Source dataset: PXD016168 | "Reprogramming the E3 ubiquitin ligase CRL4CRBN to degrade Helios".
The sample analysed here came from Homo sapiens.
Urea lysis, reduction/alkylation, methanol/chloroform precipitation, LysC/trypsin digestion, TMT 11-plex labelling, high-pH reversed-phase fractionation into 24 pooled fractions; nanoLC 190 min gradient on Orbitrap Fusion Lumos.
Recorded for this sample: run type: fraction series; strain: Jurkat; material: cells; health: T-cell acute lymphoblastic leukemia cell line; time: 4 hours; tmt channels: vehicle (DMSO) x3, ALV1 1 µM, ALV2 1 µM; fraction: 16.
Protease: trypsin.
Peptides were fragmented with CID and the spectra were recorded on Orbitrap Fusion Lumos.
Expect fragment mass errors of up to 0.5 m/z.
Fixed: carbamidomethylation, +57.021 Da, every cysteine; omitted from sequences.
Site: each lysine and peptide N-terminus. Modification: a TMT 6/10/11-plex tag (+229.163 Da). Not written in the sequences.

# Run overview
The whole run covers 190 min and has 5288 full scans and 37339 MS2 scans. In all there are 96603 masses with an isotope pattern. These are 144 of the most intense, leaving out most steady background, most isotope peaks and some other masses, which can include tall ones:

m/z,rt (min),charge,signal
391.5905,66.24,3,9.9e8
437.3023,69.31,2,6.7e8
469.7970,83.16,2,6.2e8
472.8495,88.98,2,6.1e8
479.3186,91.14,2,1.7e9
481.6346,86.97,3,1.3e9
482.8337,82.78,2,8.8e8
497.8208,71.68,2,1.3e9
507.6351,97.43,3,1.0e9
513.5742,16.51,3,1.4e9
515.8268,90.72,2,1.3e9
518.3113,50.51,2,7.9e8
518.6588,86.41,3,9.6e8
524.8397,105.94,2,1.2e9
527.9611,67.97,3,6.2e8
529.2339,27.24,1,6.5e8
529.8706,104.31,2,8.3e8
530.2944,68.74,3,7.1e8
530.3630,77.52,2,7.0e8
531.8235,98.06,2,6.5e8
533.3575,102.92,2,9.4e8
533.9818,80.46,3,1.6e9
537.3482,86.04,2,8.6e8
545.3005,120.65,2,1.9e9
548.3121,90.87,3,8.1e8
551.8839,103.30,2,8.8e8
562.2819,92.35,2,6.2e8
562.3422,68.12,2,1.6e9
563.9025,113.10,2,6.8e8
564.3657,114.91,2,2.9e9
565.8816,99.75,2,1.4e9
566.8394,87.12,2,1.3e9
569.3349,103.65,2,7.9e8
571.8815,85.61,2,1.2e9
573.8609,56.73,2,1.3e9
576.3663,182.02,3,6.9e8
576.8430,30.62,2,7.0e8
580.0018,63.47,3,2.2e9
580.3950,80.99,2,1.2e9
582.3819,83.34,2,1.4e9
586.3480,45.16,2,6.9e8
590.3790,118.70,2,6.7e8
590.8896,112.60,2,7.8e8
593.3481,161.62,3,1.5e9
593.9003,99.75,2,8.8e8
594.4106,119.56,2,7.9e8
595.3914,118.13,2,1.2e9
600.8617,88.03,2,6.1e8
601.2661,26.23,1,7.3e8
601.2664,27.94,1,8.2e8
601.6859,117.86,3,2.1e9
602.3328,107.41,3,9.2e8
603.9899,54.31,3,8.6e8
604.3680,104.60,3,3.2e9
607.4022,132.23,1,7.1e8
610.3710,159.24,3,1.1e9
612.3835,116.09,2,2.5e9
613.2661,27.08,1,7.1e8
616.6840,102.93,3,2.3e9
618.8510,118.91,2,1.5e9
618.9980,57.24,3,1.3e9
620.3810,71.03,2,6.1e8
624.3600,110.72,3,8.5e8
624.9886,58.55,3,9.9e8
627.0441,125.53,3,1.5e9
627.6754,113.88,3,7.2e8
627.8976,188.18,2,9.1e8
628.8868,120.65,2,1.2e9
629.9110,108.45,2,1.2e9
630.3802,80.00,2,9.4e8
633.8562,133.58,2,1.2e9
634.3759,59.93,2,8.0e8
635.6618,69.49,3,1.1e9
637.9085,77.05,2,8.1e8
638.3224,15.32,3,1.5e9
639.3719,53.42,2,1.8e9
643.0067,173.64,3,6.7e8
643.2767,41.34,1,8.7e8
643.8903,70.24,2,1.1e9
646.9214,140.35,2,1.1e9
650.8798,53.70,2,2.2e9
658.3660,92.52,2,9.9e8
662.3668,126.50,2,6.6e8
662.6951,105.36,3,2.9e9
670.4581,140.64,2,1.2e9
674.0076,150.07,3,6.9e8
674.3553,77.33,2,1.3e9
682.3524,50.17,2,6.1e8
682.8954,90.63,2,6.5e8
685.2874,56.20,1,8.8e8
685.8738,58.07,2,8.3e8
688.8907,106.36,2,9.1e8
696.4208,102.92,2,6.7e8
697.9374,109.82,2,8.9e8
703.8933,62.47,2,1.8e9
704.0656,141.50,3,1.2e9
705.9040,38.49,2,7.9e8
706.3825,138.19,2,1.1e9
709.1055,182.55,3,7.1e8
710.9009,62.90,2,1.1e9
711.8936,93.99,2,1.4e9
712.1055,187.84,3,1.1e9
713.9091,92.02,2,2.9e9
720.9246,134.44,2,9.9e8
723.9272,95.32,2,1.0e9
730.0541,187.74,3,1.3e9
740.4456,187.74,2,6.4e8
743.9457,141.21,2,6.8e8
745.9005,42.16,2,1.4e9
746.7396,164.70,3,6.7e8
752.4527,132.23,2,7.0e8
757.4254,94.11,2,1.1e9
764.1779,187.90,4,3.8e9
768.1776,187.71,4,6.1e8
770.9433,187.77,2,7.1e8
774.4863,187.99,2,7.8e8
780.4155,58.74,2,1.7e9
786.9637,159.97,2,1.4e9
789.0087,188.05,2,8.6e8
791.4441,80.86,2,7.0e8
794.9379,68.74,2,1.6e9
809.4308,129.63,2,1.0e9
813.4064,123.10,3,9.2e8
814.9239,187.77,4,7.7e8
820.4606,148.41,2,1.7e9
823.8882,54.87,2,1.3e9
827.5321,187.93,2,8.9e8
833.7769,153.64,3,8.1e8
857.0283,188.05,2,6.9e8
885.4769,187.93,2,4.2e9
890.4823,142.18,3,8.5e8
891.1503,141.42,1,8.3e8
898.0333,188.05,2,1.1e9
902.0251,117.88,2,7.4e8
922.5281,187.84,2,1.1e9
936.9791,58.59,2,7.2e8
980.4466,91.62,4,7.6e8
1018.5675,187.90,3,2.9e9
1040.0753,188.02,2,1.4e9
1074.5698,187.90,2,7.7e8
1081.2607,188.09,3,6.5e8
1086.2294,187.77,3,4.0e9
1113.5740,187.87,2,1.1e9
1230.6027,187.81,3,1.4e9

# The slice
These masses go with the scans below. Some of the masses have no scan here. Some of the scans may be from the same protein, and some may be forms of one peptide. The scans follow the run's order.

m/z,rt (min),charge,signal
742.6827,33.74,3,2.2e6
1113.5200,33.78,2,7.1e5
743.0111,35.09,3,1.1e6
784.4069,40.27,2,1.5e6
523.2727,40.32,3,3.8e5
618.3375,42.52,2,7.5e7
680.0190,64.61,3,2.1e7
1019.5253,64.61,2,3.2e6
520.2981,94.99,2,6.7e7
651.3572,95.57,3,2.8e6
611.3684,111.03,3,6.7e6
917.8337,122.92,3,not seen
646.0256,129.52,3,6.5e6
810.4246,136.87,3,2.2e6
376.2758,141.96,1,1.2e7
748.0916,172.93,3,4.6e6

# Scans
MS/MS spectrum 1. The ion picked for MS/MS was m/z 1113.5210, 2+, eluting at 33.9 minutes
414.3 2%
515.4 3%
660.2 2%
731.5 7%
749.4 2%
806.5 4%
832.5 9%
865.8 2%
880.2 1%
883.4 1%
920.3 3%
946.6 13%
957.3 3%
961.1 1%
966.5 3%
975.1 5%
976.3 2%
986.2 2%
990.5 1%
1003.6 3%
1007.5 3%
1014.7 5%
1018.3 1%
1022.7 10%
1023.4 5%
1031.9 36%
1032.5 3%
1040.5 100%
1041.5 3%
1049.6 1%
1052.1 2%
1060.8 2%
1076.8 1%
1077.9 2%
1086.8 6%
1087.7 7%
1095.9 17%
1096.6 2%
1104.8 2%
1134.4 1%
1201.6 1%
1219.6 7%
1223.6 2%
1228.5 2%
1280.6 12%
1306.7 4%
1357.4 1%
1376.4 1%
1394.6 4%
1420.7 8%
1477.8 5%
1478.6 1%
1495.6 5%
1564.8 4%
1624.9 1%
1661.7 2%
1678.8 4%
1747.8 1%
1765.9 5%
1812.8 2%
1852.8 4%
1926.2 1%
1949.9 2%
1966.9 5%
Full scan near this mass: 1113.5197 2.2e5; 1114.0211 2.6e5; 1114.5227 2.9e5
Peptide candidates:
1. ALTSETNGTDSNGSNSSNIQ: very high, 99%
Ions assigned: 414.3 -> b2; 515.4 -> b3; 731.5 -> b5; 749.4 -> y7; 806.5 -> y8; 832.5 -> b6; 920.3 -> y9; 946.6 -> b7; 1003.6 -> b8; 1007.5 -> y10; 1087.7 -> b9-NH3; 1201.6 -> b10-H2O; 1219.6 -> b10; 1223.6 -> y12; 1280.6 -> y13; 1306.7 -> b11; 1394.6 -> y14; 1420.7 -> b12; 1477.8 -> b13; 1495.6 -> y15; 1564.8 -> b14; 1661.7 -> b15-NH3; 1678.8 -> b15; 1747.8 -> b16-H2O; 1765.9 -> b16; 1852.8 -> b17; 1949.9 -> b18-NH3; 1966.9 -> b18

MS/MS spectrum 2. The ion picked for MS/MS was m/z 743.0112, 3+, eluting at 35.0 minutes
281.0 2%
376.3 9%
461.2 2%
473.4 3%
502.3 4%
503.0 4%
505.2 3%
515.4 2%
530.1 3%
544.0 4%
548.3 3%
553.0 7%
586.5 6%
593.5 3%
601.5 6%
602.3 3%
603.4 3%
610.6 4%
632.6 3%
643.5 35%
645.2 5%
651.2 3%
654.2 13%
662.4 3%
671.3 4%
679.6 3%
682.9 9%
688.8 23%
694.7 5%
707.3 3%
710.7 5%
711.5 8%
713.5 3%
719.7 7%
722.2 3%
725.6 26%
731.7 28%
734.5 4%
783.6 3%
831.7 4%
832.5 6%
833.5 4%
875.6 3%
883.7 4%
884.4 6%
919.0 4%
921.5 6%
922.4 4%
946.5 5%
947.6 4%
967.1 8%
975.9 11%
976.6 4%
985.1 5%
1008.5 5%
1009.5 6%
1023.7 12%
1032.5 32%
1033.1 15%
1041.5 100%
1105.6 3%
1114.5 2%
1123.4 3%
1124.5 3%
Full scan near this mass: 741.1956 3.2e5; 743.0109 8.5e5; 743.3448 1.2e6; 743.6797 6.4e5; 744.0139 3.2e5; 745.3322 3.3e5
Relative to scan 1, the neutral mass is about 0.98 Da heavier. Shared peaks include scan 1's b3, b6 and b7.
Peptide candidates:
1. ALTSETNGTDSN[+0.9840]GSNSSNIQ: moderate, 70%
2. ALTSETN[+0.9840]GTDSNGSNSSNIQ: very low, 10%
Ions assigned (first sequence): 461.2 -> y4; 515.4 -> b3; 548.3 -> y5; 654.2 -> b11²⁺; 662.4 -> y6; 711.5 -> b12²⁺; 713.5 -> b5-H2O; 731.7 -> b5 or b13-NH3²⁺; 832.5 -> b6; 833.5 -> b6 13C; 921.5 -> y9; 922.4 -> y9 13C; 946.5 -> b7; 975.9 -> b18-H2O²⁺ or b18-NH3²⁺; 1008.5 -> y10; 1123.4 -> y11

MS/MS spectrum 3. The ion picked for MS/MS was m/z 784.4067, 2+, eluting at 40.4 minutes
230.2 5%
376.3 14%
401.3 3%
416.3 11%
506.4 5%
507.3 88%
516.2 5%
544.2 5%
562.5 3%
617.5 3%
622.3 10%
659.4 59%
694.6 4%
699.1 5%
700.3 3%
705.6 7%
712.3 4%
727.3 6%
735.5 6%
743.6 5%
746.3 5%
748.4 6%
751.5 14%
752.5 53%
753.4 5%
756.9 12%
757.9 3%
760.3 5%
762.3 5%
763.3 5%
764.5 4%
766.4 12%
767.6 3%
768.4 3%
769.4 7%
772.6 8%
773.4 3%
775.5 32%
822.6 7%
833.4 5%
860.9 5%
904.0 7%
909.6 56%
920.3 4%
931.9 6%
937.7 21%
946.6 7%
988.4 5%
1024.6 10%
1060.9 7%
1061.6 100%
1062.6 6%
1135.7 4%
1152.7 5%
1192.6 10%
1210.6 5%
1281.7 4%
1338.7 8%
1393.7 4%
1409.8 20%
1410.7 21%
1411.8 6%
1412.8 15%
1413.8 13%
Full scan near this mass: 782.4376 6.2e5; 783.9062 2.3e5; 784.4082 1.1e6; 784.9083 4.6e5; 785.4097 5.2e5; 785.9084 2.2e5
Peptide candidates:
1. GEQDSSLDMK: very high, 99%
Ions assigned: 376.3 -> y1; 416.3 -> b2; 507.3 -> y2; 544.2 -> b3; 622.3 -> y3; 659.4 -> b4; 735.5 -> y4; 746.3 -> b5; 775.5 -> p-H2O²⁺; 822.6 -> y5; 833.4 -> b6; 909.6 -> y6; 946.6 -> b7; 1024.6 -> y7; 1061.6 -> b8; 1062.6 -> b8 13C; 1135.7 -> y8-NH3; 1152.7 -> y8; 1192.6 -> b9; 1281.7 -> y9

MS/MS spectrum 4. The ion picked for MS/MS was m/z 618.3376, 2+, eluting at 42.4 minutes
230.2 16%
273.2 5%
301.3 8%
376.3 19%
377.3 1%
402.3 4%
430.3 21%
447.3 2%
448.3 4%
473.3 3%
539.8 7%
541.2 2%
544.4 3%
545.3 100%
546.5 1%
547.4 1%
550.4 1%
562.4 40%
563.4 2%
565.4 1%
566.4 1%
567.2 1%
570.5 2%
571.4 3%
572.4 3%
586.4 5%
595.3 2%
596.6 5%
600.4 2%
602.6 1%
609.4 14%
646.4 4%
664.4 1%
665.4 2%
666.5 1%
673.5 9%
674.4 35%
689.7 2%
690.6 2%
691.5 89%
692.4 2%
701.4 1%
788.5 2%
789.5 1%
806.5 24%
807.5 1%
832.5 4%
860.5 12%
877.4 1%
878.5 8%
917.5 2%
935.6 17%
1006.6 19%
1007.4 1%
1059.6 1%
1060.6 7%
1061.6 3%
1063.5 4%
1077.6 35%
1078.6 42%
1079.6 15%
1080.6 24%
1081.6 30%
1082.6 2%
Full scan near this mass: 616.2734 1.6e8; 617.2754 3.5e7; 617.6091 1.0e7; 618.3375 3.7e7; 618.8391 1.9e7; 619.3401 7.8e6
Peptide candidates:
1. AM[+15.9949]PEDAK: very high, 98%
Ions assigned: 273.2 -> a1; 301.3 -> b1; 376.3 -> y1; 377.3 -> y1 13C; 430.3 -> b2-H2O or y2-NH3; 448.3 -> b2; 544.4 -> y3-H2O; 545.3 -> b3; 546.5 -> b3 13C; 562.4 -> y3; 563.4 -> y3 13C; 609.4 -> p-H2O²⁺; 646.4 -> a4; 673.5 -> y4-H2O; 674.4 -> b4; 691.5 -> y4; 692.4 -> y4 13C; 788.5 -> y5; 832.5 -> a6; 860.5 -> b6; 917.5 -> y6-H2O; 935.6 -> y6

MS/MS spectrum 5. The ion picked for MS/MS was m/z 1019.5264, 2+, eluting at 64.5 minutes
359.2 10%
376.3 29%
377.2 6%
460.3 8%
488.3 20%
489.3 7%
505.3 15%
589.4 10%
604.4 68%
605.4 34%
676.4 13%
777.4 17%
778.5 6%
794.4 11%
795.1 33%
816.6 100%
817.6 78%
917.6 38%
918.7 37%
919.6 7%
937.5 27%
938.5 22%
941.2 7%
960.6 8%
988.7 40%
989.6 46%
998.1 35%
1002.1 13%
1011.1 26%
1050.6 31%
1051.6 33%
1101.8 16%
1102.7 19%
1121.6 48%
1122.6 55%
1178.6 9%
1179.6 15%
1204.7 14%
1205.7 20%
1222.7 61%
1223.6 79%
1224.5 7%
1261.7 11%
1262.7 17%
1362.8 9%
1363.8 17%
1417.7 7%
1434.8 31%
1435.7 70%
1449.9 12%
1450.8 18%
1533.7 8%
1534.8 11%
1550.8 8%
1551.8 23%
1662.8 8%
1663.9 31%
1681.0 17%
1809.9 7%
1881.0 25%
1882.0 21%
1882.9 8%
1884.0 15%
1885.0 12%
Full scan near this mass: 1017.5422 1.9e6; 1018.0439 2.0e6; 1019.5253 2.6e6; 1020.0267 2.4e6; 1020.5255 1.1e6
Peptide candidates:
1. EETSTCIATPDVEK: very high, 99%
Ions assigned: 359.2 -> b1; 376.3 -> y1; 377.2 -> y1 13C; 460.3 -> a2; 488.3 -> b2; 489.3 -> b2 13C; 505.3 -> y2; 589.4 -> b3; 604.4 -> y3; 605.4 -> y3 13C; 676.4 -> b4; 777.4 -> b5; 778.5 -> b5 13C; 816.6 -> y5; 917.6 -> y6; 937.5 -> b6; 988.7 -> y7; 1050.6 -> b7; 1101.8 -> y8; 1121.6 -> b8; 1204.7 -> b9-H2O; 1222.7 -> b9; 1261.7 -> y9; 1362.8 -> y10; 1417.7 -> b11-NH3; 1434.8 -> b11; 1449.9 -> y11; 1533.7 -> b12; 1550.8 -> y12

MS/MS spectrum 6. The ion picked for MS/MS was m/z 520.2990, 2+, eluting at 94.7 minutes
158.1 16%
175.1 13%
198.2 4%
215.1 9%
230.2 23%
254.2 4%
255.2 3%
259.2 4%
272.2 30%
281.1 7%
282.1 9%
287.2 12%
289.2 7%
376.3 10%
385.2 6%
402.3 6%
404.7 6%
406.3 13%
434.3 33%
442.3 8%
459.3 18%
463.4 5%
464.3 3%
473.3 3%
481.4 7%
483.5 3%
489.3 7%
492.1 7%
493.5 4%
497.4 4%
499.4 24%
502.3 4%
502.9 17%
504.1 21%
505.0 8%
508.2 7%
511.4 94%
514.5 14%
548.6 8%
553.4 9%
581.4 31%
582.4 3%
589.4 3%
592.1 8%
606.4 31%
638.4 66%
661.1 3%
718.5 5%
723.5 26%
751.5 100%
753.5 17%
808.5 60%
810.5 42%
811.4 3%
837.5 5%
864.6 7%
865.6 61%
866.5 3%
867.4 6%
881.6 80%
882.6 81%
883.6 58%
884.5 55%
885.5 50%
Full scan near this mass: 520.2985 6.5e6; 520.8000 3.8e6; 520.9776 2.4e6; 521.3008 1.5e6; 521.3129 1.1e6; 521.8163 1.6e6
Peptide candidates:
1. GFFGLGGR: very high, 99%
Ions assigned: 158.1 -> y1-NH3; 175.1 -> y1; 215.1 -> y2-NH3; 230.2 -> y5²⁺; 259.2 -> a1; 272.2 -> y3-NH3; 287.2 -> b1; 289.2 -> y3; 385.2 -> y4-NH3; 402.3 -> y4; 406.3 -> a2; 434.3 -> b2; 442.3 -> y5-NH3; 459.3 -> y5; 511.4 -> p-H2O²⁺; 553.4 -> a3; 581.4 -> b3; 582.4 -> b3 13C; 589.4 -> y6-NH3; 606.4 -> y6; 638.4 -> b4; 723.5 -> a5; 751.5 -> b5; 753.5 -> y7; 808.5 -> b6; 837.5 -> a7; 865.6 -> b7; 866.5 -> b7 13C

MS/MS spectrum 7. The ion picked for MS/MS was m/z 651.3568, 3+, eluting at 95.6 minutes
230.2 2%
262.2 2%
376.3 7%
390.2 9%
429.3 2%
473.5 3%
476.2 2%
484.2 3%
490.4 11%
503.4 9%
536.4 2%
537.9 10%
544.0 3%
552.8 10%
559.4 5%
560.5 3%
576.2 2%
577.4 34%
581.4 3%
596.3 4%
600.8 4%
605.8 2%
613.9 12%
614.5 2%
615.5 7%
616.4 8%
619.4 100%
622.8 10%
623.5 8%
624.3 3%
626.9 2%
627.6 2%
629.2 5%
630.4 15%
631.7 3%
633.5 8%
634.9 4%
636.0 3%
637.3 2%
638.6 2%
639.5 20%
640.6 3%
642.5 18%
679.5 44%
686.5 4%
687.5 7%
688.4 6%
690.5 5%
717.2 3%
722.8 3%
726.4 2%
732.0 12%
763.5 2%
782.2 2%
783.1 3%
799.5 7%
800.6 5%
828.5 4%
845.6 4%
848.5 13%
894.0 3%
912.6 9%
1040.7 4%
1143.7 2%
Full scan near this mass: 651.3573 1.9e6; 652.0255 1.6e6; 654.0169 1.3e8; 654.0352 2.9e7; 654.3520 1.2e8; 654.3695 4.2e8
Peptide candidates:
1. M[+15.9949]VFPQPESTLSNK: very high, 99%
Ions assigned: 376.3 -> y1; 490.4 -> y2; 537.9 -> b7²⁺; 552.8 -> y8²⁺; 559.4 -> y3-H2O; 577.4 -> y3; 581.4 -> b8²⁺; 622.8 -> b9-H2O²⁺; 623.5 -> b3; 624.3 -> b3 13C; 679.5 -> b10-H2O²⁺; 690.5 -> y4; 732.0 -> b11²⁺; 848.5 -> b5

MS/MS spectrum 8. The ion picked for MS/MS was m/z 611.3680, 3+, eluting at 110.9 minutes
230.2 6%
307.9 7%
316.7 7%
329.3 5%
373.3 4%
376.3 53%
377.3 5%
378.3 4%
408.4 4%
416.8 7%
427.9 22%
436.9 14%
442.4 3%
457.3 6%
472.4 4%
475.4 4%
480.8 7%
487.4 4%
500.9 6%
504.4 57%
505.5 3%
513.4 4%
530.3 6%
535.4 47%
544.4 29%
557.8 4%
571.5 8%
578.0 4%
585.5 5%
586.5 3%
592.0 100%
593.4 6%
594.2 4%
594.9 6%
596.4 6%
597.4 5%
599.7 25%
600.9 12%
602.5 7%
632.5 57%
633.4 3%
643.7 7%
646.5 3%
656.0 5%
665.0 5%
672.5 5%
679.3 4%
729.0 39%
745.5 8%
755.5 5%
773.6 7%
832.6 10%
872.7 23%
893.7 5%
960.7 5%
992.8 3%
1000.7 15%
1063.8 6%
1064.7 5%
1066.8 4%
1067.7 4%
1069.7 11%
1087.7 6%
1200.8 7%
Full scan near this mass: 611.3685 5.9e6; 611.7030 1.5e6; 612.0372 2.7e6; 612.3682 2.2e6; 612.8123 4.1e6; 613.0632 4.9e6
Peptide candidates:
1. ELVTTVQSLQQK: very high, 99%
Ions assigned: 316.7 -> y3²⁺; 373.3 -> y4²⁺; 376.3 -> y1; 377.3 -> y1 13C; 416.8 -> y5²⁺; 427.9 -> b6-H2O²⁺; 436.9 -> b6²⁺; 480.8 -> y6²⁺; 487.4 -> y2-NH3; 500.9 -> b7²⁺; 504.4 -> y2; 505.5 -> y2 13C; 530.3 -> y7²⁺; 535.4 -> b8-H2O²⁺; 544.4 -> b8²⁺; 571.5 -> b3; 592.0 -> b9-H2O²⁺; 632.5 -> y3; 633.4 -> y3 13C; 665.0 -> b10²⁺; 729.0 -> b11²⁺; 745.5 -> y4; 755.5 -> b5-H2O; 773.6 -> b5; 832.6 -> y5; 872.7 -> b6; 960.7 -> y6; 1000.7 -> b7; 1069.7 -> b8-H2O; 1087.7 -> b8; 1200.8 -> b9

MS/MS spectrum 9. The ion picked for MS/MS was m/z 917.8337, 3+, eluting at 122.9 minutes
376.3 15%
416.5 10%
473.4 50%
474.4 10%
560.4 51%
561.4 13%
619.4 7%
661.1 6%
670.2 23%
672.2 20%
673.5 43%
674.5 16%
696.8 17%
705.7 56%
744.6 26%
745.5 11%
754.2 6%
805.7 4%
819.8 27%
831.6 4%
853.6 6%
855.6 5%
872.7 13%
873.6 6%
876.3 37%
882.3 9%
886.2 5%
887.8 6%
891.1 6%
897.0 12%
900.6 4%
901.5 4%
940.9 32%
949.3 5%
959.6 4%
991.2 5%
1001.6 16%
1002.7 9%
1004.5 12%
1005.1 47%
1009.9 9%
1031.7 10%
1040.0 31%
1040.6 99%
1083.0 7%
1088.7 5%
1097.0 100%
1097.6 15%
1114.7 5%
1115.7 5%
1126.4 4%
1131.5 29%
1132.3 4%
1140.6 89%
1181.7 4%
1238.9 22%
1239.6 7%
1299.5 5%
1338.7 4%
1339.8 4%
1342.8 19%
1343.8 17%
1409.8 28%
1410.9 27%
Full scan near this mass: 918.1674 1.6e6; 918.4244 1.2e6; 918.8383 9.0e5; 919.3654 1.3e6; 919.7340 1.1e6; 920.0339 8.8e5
Peptide candidates:
1. KEDYNETAPMLEQAISPK: very high, 99%
Ions assigned: 376.3 -> y1; 416.5 -> b3²⁺; 473.4 -> y2; 474.4 -> y2 13C; 560.4 -> y3; 561.4 -> y3 13C; 619.4 -> b6²⁺; 670.2 -> b7²⁺; 672.2 -> y10²⁺; 673.5 -> y4; 674.5 -> y4 13C; 705.7 -> b8²⁺; 744.6 -> y5; 745.5 -> y5 13C; 754.2 -> b9²⁺; 819.8 -> b10²⁺; 831.6 -> b3; 855.6 -> y6-NH3; 872.7 -> y6; 873.6 -> y6 13C; 876.3 -> b11²⁺; 940.9 -> b12²⁺; 1001.6 -> y7; 1002.7 -> y7 13C; 1004.5 -> b13²⁺; 1040.0 -> b14²⁺; 1083.0 -> y17²⁺; 1097.0 -> b15²⁺; 1097.6 -> y8-NH3; 1114.7 -> y8; 1338.7 -> b7; 1339.8 -> b7 13C; 1342.8 -> y10; 1343.8 -> y10 13C; 1409.8 -> b8; 1410.9 -> b8 13C

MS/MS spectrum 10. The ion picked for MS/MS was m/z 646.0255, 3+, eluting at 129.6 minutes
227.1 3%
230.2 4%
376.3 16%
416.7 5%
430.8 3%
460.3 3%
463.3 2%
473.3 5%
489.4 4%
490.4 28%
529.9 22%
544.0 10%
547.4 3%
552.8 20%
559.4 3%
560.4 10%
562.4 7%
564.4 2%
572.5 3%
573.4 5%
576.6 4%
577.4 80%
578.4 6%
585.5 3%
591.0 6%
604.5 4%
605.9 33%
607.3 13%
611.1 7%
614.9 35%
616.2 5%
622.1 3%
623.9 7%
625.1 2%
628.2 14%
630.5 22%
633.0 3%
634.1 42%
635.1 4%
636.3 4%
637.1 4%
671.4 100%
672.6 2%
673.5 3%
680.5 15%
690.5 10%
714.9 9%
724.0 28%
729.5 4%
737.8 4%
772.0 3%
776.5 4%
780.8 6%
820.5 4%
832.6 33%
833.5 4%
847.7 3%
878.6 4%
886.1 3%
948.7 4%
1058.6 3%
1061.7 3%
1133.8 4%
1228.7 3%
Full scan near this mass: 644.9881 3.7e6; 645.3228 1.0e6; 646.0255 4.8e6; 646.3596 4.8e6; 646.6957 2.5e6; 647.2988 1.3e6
Compared with scan 7, this peptide measures about 15.99 Da lighter. The peaks in common include that scan's y1, y2, y3, y4 and y8²⁺. Shifted by that mass, divided by the ion's charge: scan 7's b3 to 607.3, b5 to 832.6, b7²⁺ to 529.9, b8²⁺ to 573.4, b11²⁺ to 724.0.
Peptide candidates:
1. MVFPQPESTLSNK: very high, 99%
Ions assigned: 376.3 -> y1; 460.3 -> b2; 473.3 -> y2-NH3; 490.4 -> y2; 529.9 -> b7²⁺; 544.0 -> y8-H2O²⁺; 552.8 -> y8²⁺; 559.4 -> y3-H2O; 560.4 -> y3-NH3; 573.4 -> b8²⁺; 577.4 -> y3; 578.4 -> y3 13C; 607.3 -> b3; 614.9 -> b9-H2O²⁺; 623.9 -> b9²⁺; 671.4 -> b10-H2O²⁺; 680.5 -> b10²⁺; 690.5 -> y4; 714.9 -> b11-H2O²⁺; 724.0 -> b11²⁺; 772.0 -> b12-H2O²⁺; 832.6 -> b5; 833.5 -> b5 13C; 878.6 -> y6; 1058.6 -> b7; 1228.7 -> b9-H2O

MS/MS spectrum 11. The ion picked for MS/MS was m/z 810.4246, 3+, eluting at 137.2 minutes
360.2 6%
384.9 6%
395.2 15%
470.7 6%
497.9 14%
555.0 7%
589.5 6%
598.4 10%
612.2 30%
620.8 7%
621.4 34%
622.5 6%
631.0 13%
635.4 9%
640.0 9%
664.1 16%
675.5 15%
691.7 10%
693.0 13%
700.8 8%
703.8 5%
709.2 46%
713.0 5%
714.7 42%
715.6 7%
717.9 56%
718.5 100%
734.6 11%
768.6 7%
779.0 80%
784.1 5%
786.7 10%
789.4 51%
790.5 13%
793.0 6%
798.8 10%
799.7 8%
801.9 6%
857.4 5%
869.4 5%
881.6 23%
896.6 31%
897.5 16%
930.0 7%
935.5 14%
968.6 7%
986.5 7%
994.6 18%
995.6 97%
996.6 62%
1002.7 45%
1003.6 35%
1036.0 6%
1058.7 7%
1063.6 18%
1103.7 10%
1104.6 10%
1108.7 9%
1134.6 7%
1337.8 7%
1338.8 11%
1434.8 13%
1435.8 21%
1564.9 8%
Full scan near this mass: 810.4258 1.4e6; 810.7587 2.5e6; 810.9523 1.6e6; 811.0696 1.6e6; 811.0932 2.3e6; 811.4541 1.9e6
Peptide candidates:
1. GNGYFQVPPHTPVIFGEAGGR: very high, 99%
Ions assigned: 360.2 -> y4; 384.9 -> b5²⁺; 555.0 -> y16³⁺; 621.4 -> b4; 622.5 -> b4 13C; 664.1 -> b10²⁺; 714.7 -> b11²⁺; 717.9 -> y14²⁺; 768.6 -> b5; 896.6 -> b6; 897.5 -> b6 13C; 986.5 -> y18²⁺; 995.6 -> b7; 996.6 -> b7 13C; 1002.7 -> y10; 1003.6 -> y10 13C; 1103.7 -> y11; 1337.8 -> y13; 1434.8 -> y14

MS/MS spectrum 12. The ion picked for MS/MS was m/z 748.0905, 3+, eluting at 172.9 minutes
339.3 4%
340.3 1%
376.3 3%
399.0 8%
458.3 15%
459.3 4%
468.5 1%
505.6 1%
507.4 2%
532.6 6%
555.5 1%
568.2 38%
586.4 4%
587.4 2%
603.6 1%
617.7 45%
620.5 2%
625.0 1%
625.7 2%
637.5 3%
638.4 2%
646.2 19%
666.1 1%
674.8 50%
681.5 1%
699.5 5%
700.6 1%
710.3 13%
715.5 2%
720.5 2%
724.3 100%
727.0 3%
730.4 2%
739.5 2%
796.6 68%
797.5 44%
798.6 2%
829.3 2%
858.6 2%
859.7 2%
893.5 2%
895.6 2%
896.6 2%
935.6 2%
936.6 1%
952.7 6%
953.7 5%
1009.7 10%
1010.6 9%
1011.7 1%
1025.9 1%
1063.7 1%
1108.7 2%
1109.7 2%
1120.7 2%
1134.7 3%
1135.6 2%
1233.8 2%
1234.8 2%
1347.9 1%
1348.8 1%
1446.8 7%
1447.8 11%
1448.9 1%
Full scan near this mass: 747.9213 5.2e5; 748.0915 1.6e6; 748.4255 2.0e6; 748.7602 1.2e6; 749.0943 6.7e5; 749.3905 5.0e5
Peptide candidates:
1. YLMLGQQAVGGVPIQPSVR: very high, 99%
Ions assigned: 399.0 -> y7²⁺; 458.3 -> y4; 459.3 -> y4 13C; 568.2 -> b8²⁺; 586.4 -> y5; 587.4 -> y5 13C; 617.7 -> b9²⁺; 637.5 -> b3; 638.4 -> b3 13C; 646.2 -> b10²⁺; 674.8 -> b11²⁺; 699.5 -> y6; 700.6 -> y6 13C; 710.3 -> y14-NH3²⁺; 724.3 -> b12²⁺; 796.6 -> y7; 797.5 -> y7 13C; 829.3 -> b14²⁺; 952.7 -> y9; 1009.7 -> y10; 1108.7 -> y11; 1134.7 -> b8; 1135.6 -> b8 13C; 1233.8 -> b9; 1446.8 -> b12

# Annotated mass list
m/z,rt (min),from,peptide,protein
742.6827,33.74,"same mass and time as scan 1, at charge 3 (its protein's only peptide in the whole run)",ALTSETNGTDSNGSNSSNIQ,PPP3CA (rests on one peptide)
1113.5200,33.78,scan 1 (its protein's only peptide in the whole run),ALTSETNGTDSNGSNSSNIQ,PPP3CA (rests on one peptide)
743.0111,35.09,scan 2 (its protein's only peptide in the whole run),ALTSETNGTDSN[+0.9840]GSNSSNIQ (uncertain),"PPP3CA, if the peptide is right (rests on one peptide)"
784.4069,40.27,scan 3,GEQDSSLDMK,CEP85L
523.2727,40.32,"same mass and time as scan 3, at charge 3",GEQDSSLDMK,CEP85L
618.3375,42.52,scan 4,AM[+15.9949]PEDAK,PHF20L1
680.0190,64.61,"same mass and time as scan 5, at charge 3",EETSTCIATPDVEK,PHF20L1
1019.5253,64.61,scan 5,EETSTCIATPDVEK,PHF20L1
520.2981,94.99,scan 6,GFFGLGGR,PSMB5
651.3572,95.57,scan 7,M[+15.9949]VFPQPESTLSNK,PHF20L1
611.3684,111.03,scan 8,ELVTTVQSLQQK,CEP85L
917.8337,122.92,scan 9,KEDYNETAPMLEQAISPK,PHF20L1
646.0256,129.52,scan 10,MVFPQPESTLSNK,PHF20L1
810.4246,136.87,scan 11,GNGYFQVPPHTPVIFGEAGGR,WDR48
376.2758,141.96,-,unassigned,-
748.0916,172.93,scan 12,YLMLGQQAVGGVPIQPSVR,CEP85L

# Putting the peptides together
- Scans 3, 8 and 12: 3 peptides of Centrosomal protein of 85 kDa-like (CEP85L, Q5SZL2). These scans cover residues 139-148, 277-295 and 575-586 of its 805 residues.
- Scans 4, 5, 7, 9 and 10: 4 peptides of PHD finger protein 20-like protein 1 (PHF20L1, A8MW92). These scans cover residues 135-141, 216-229, 250-262 and 298-315 of its 1017 residues.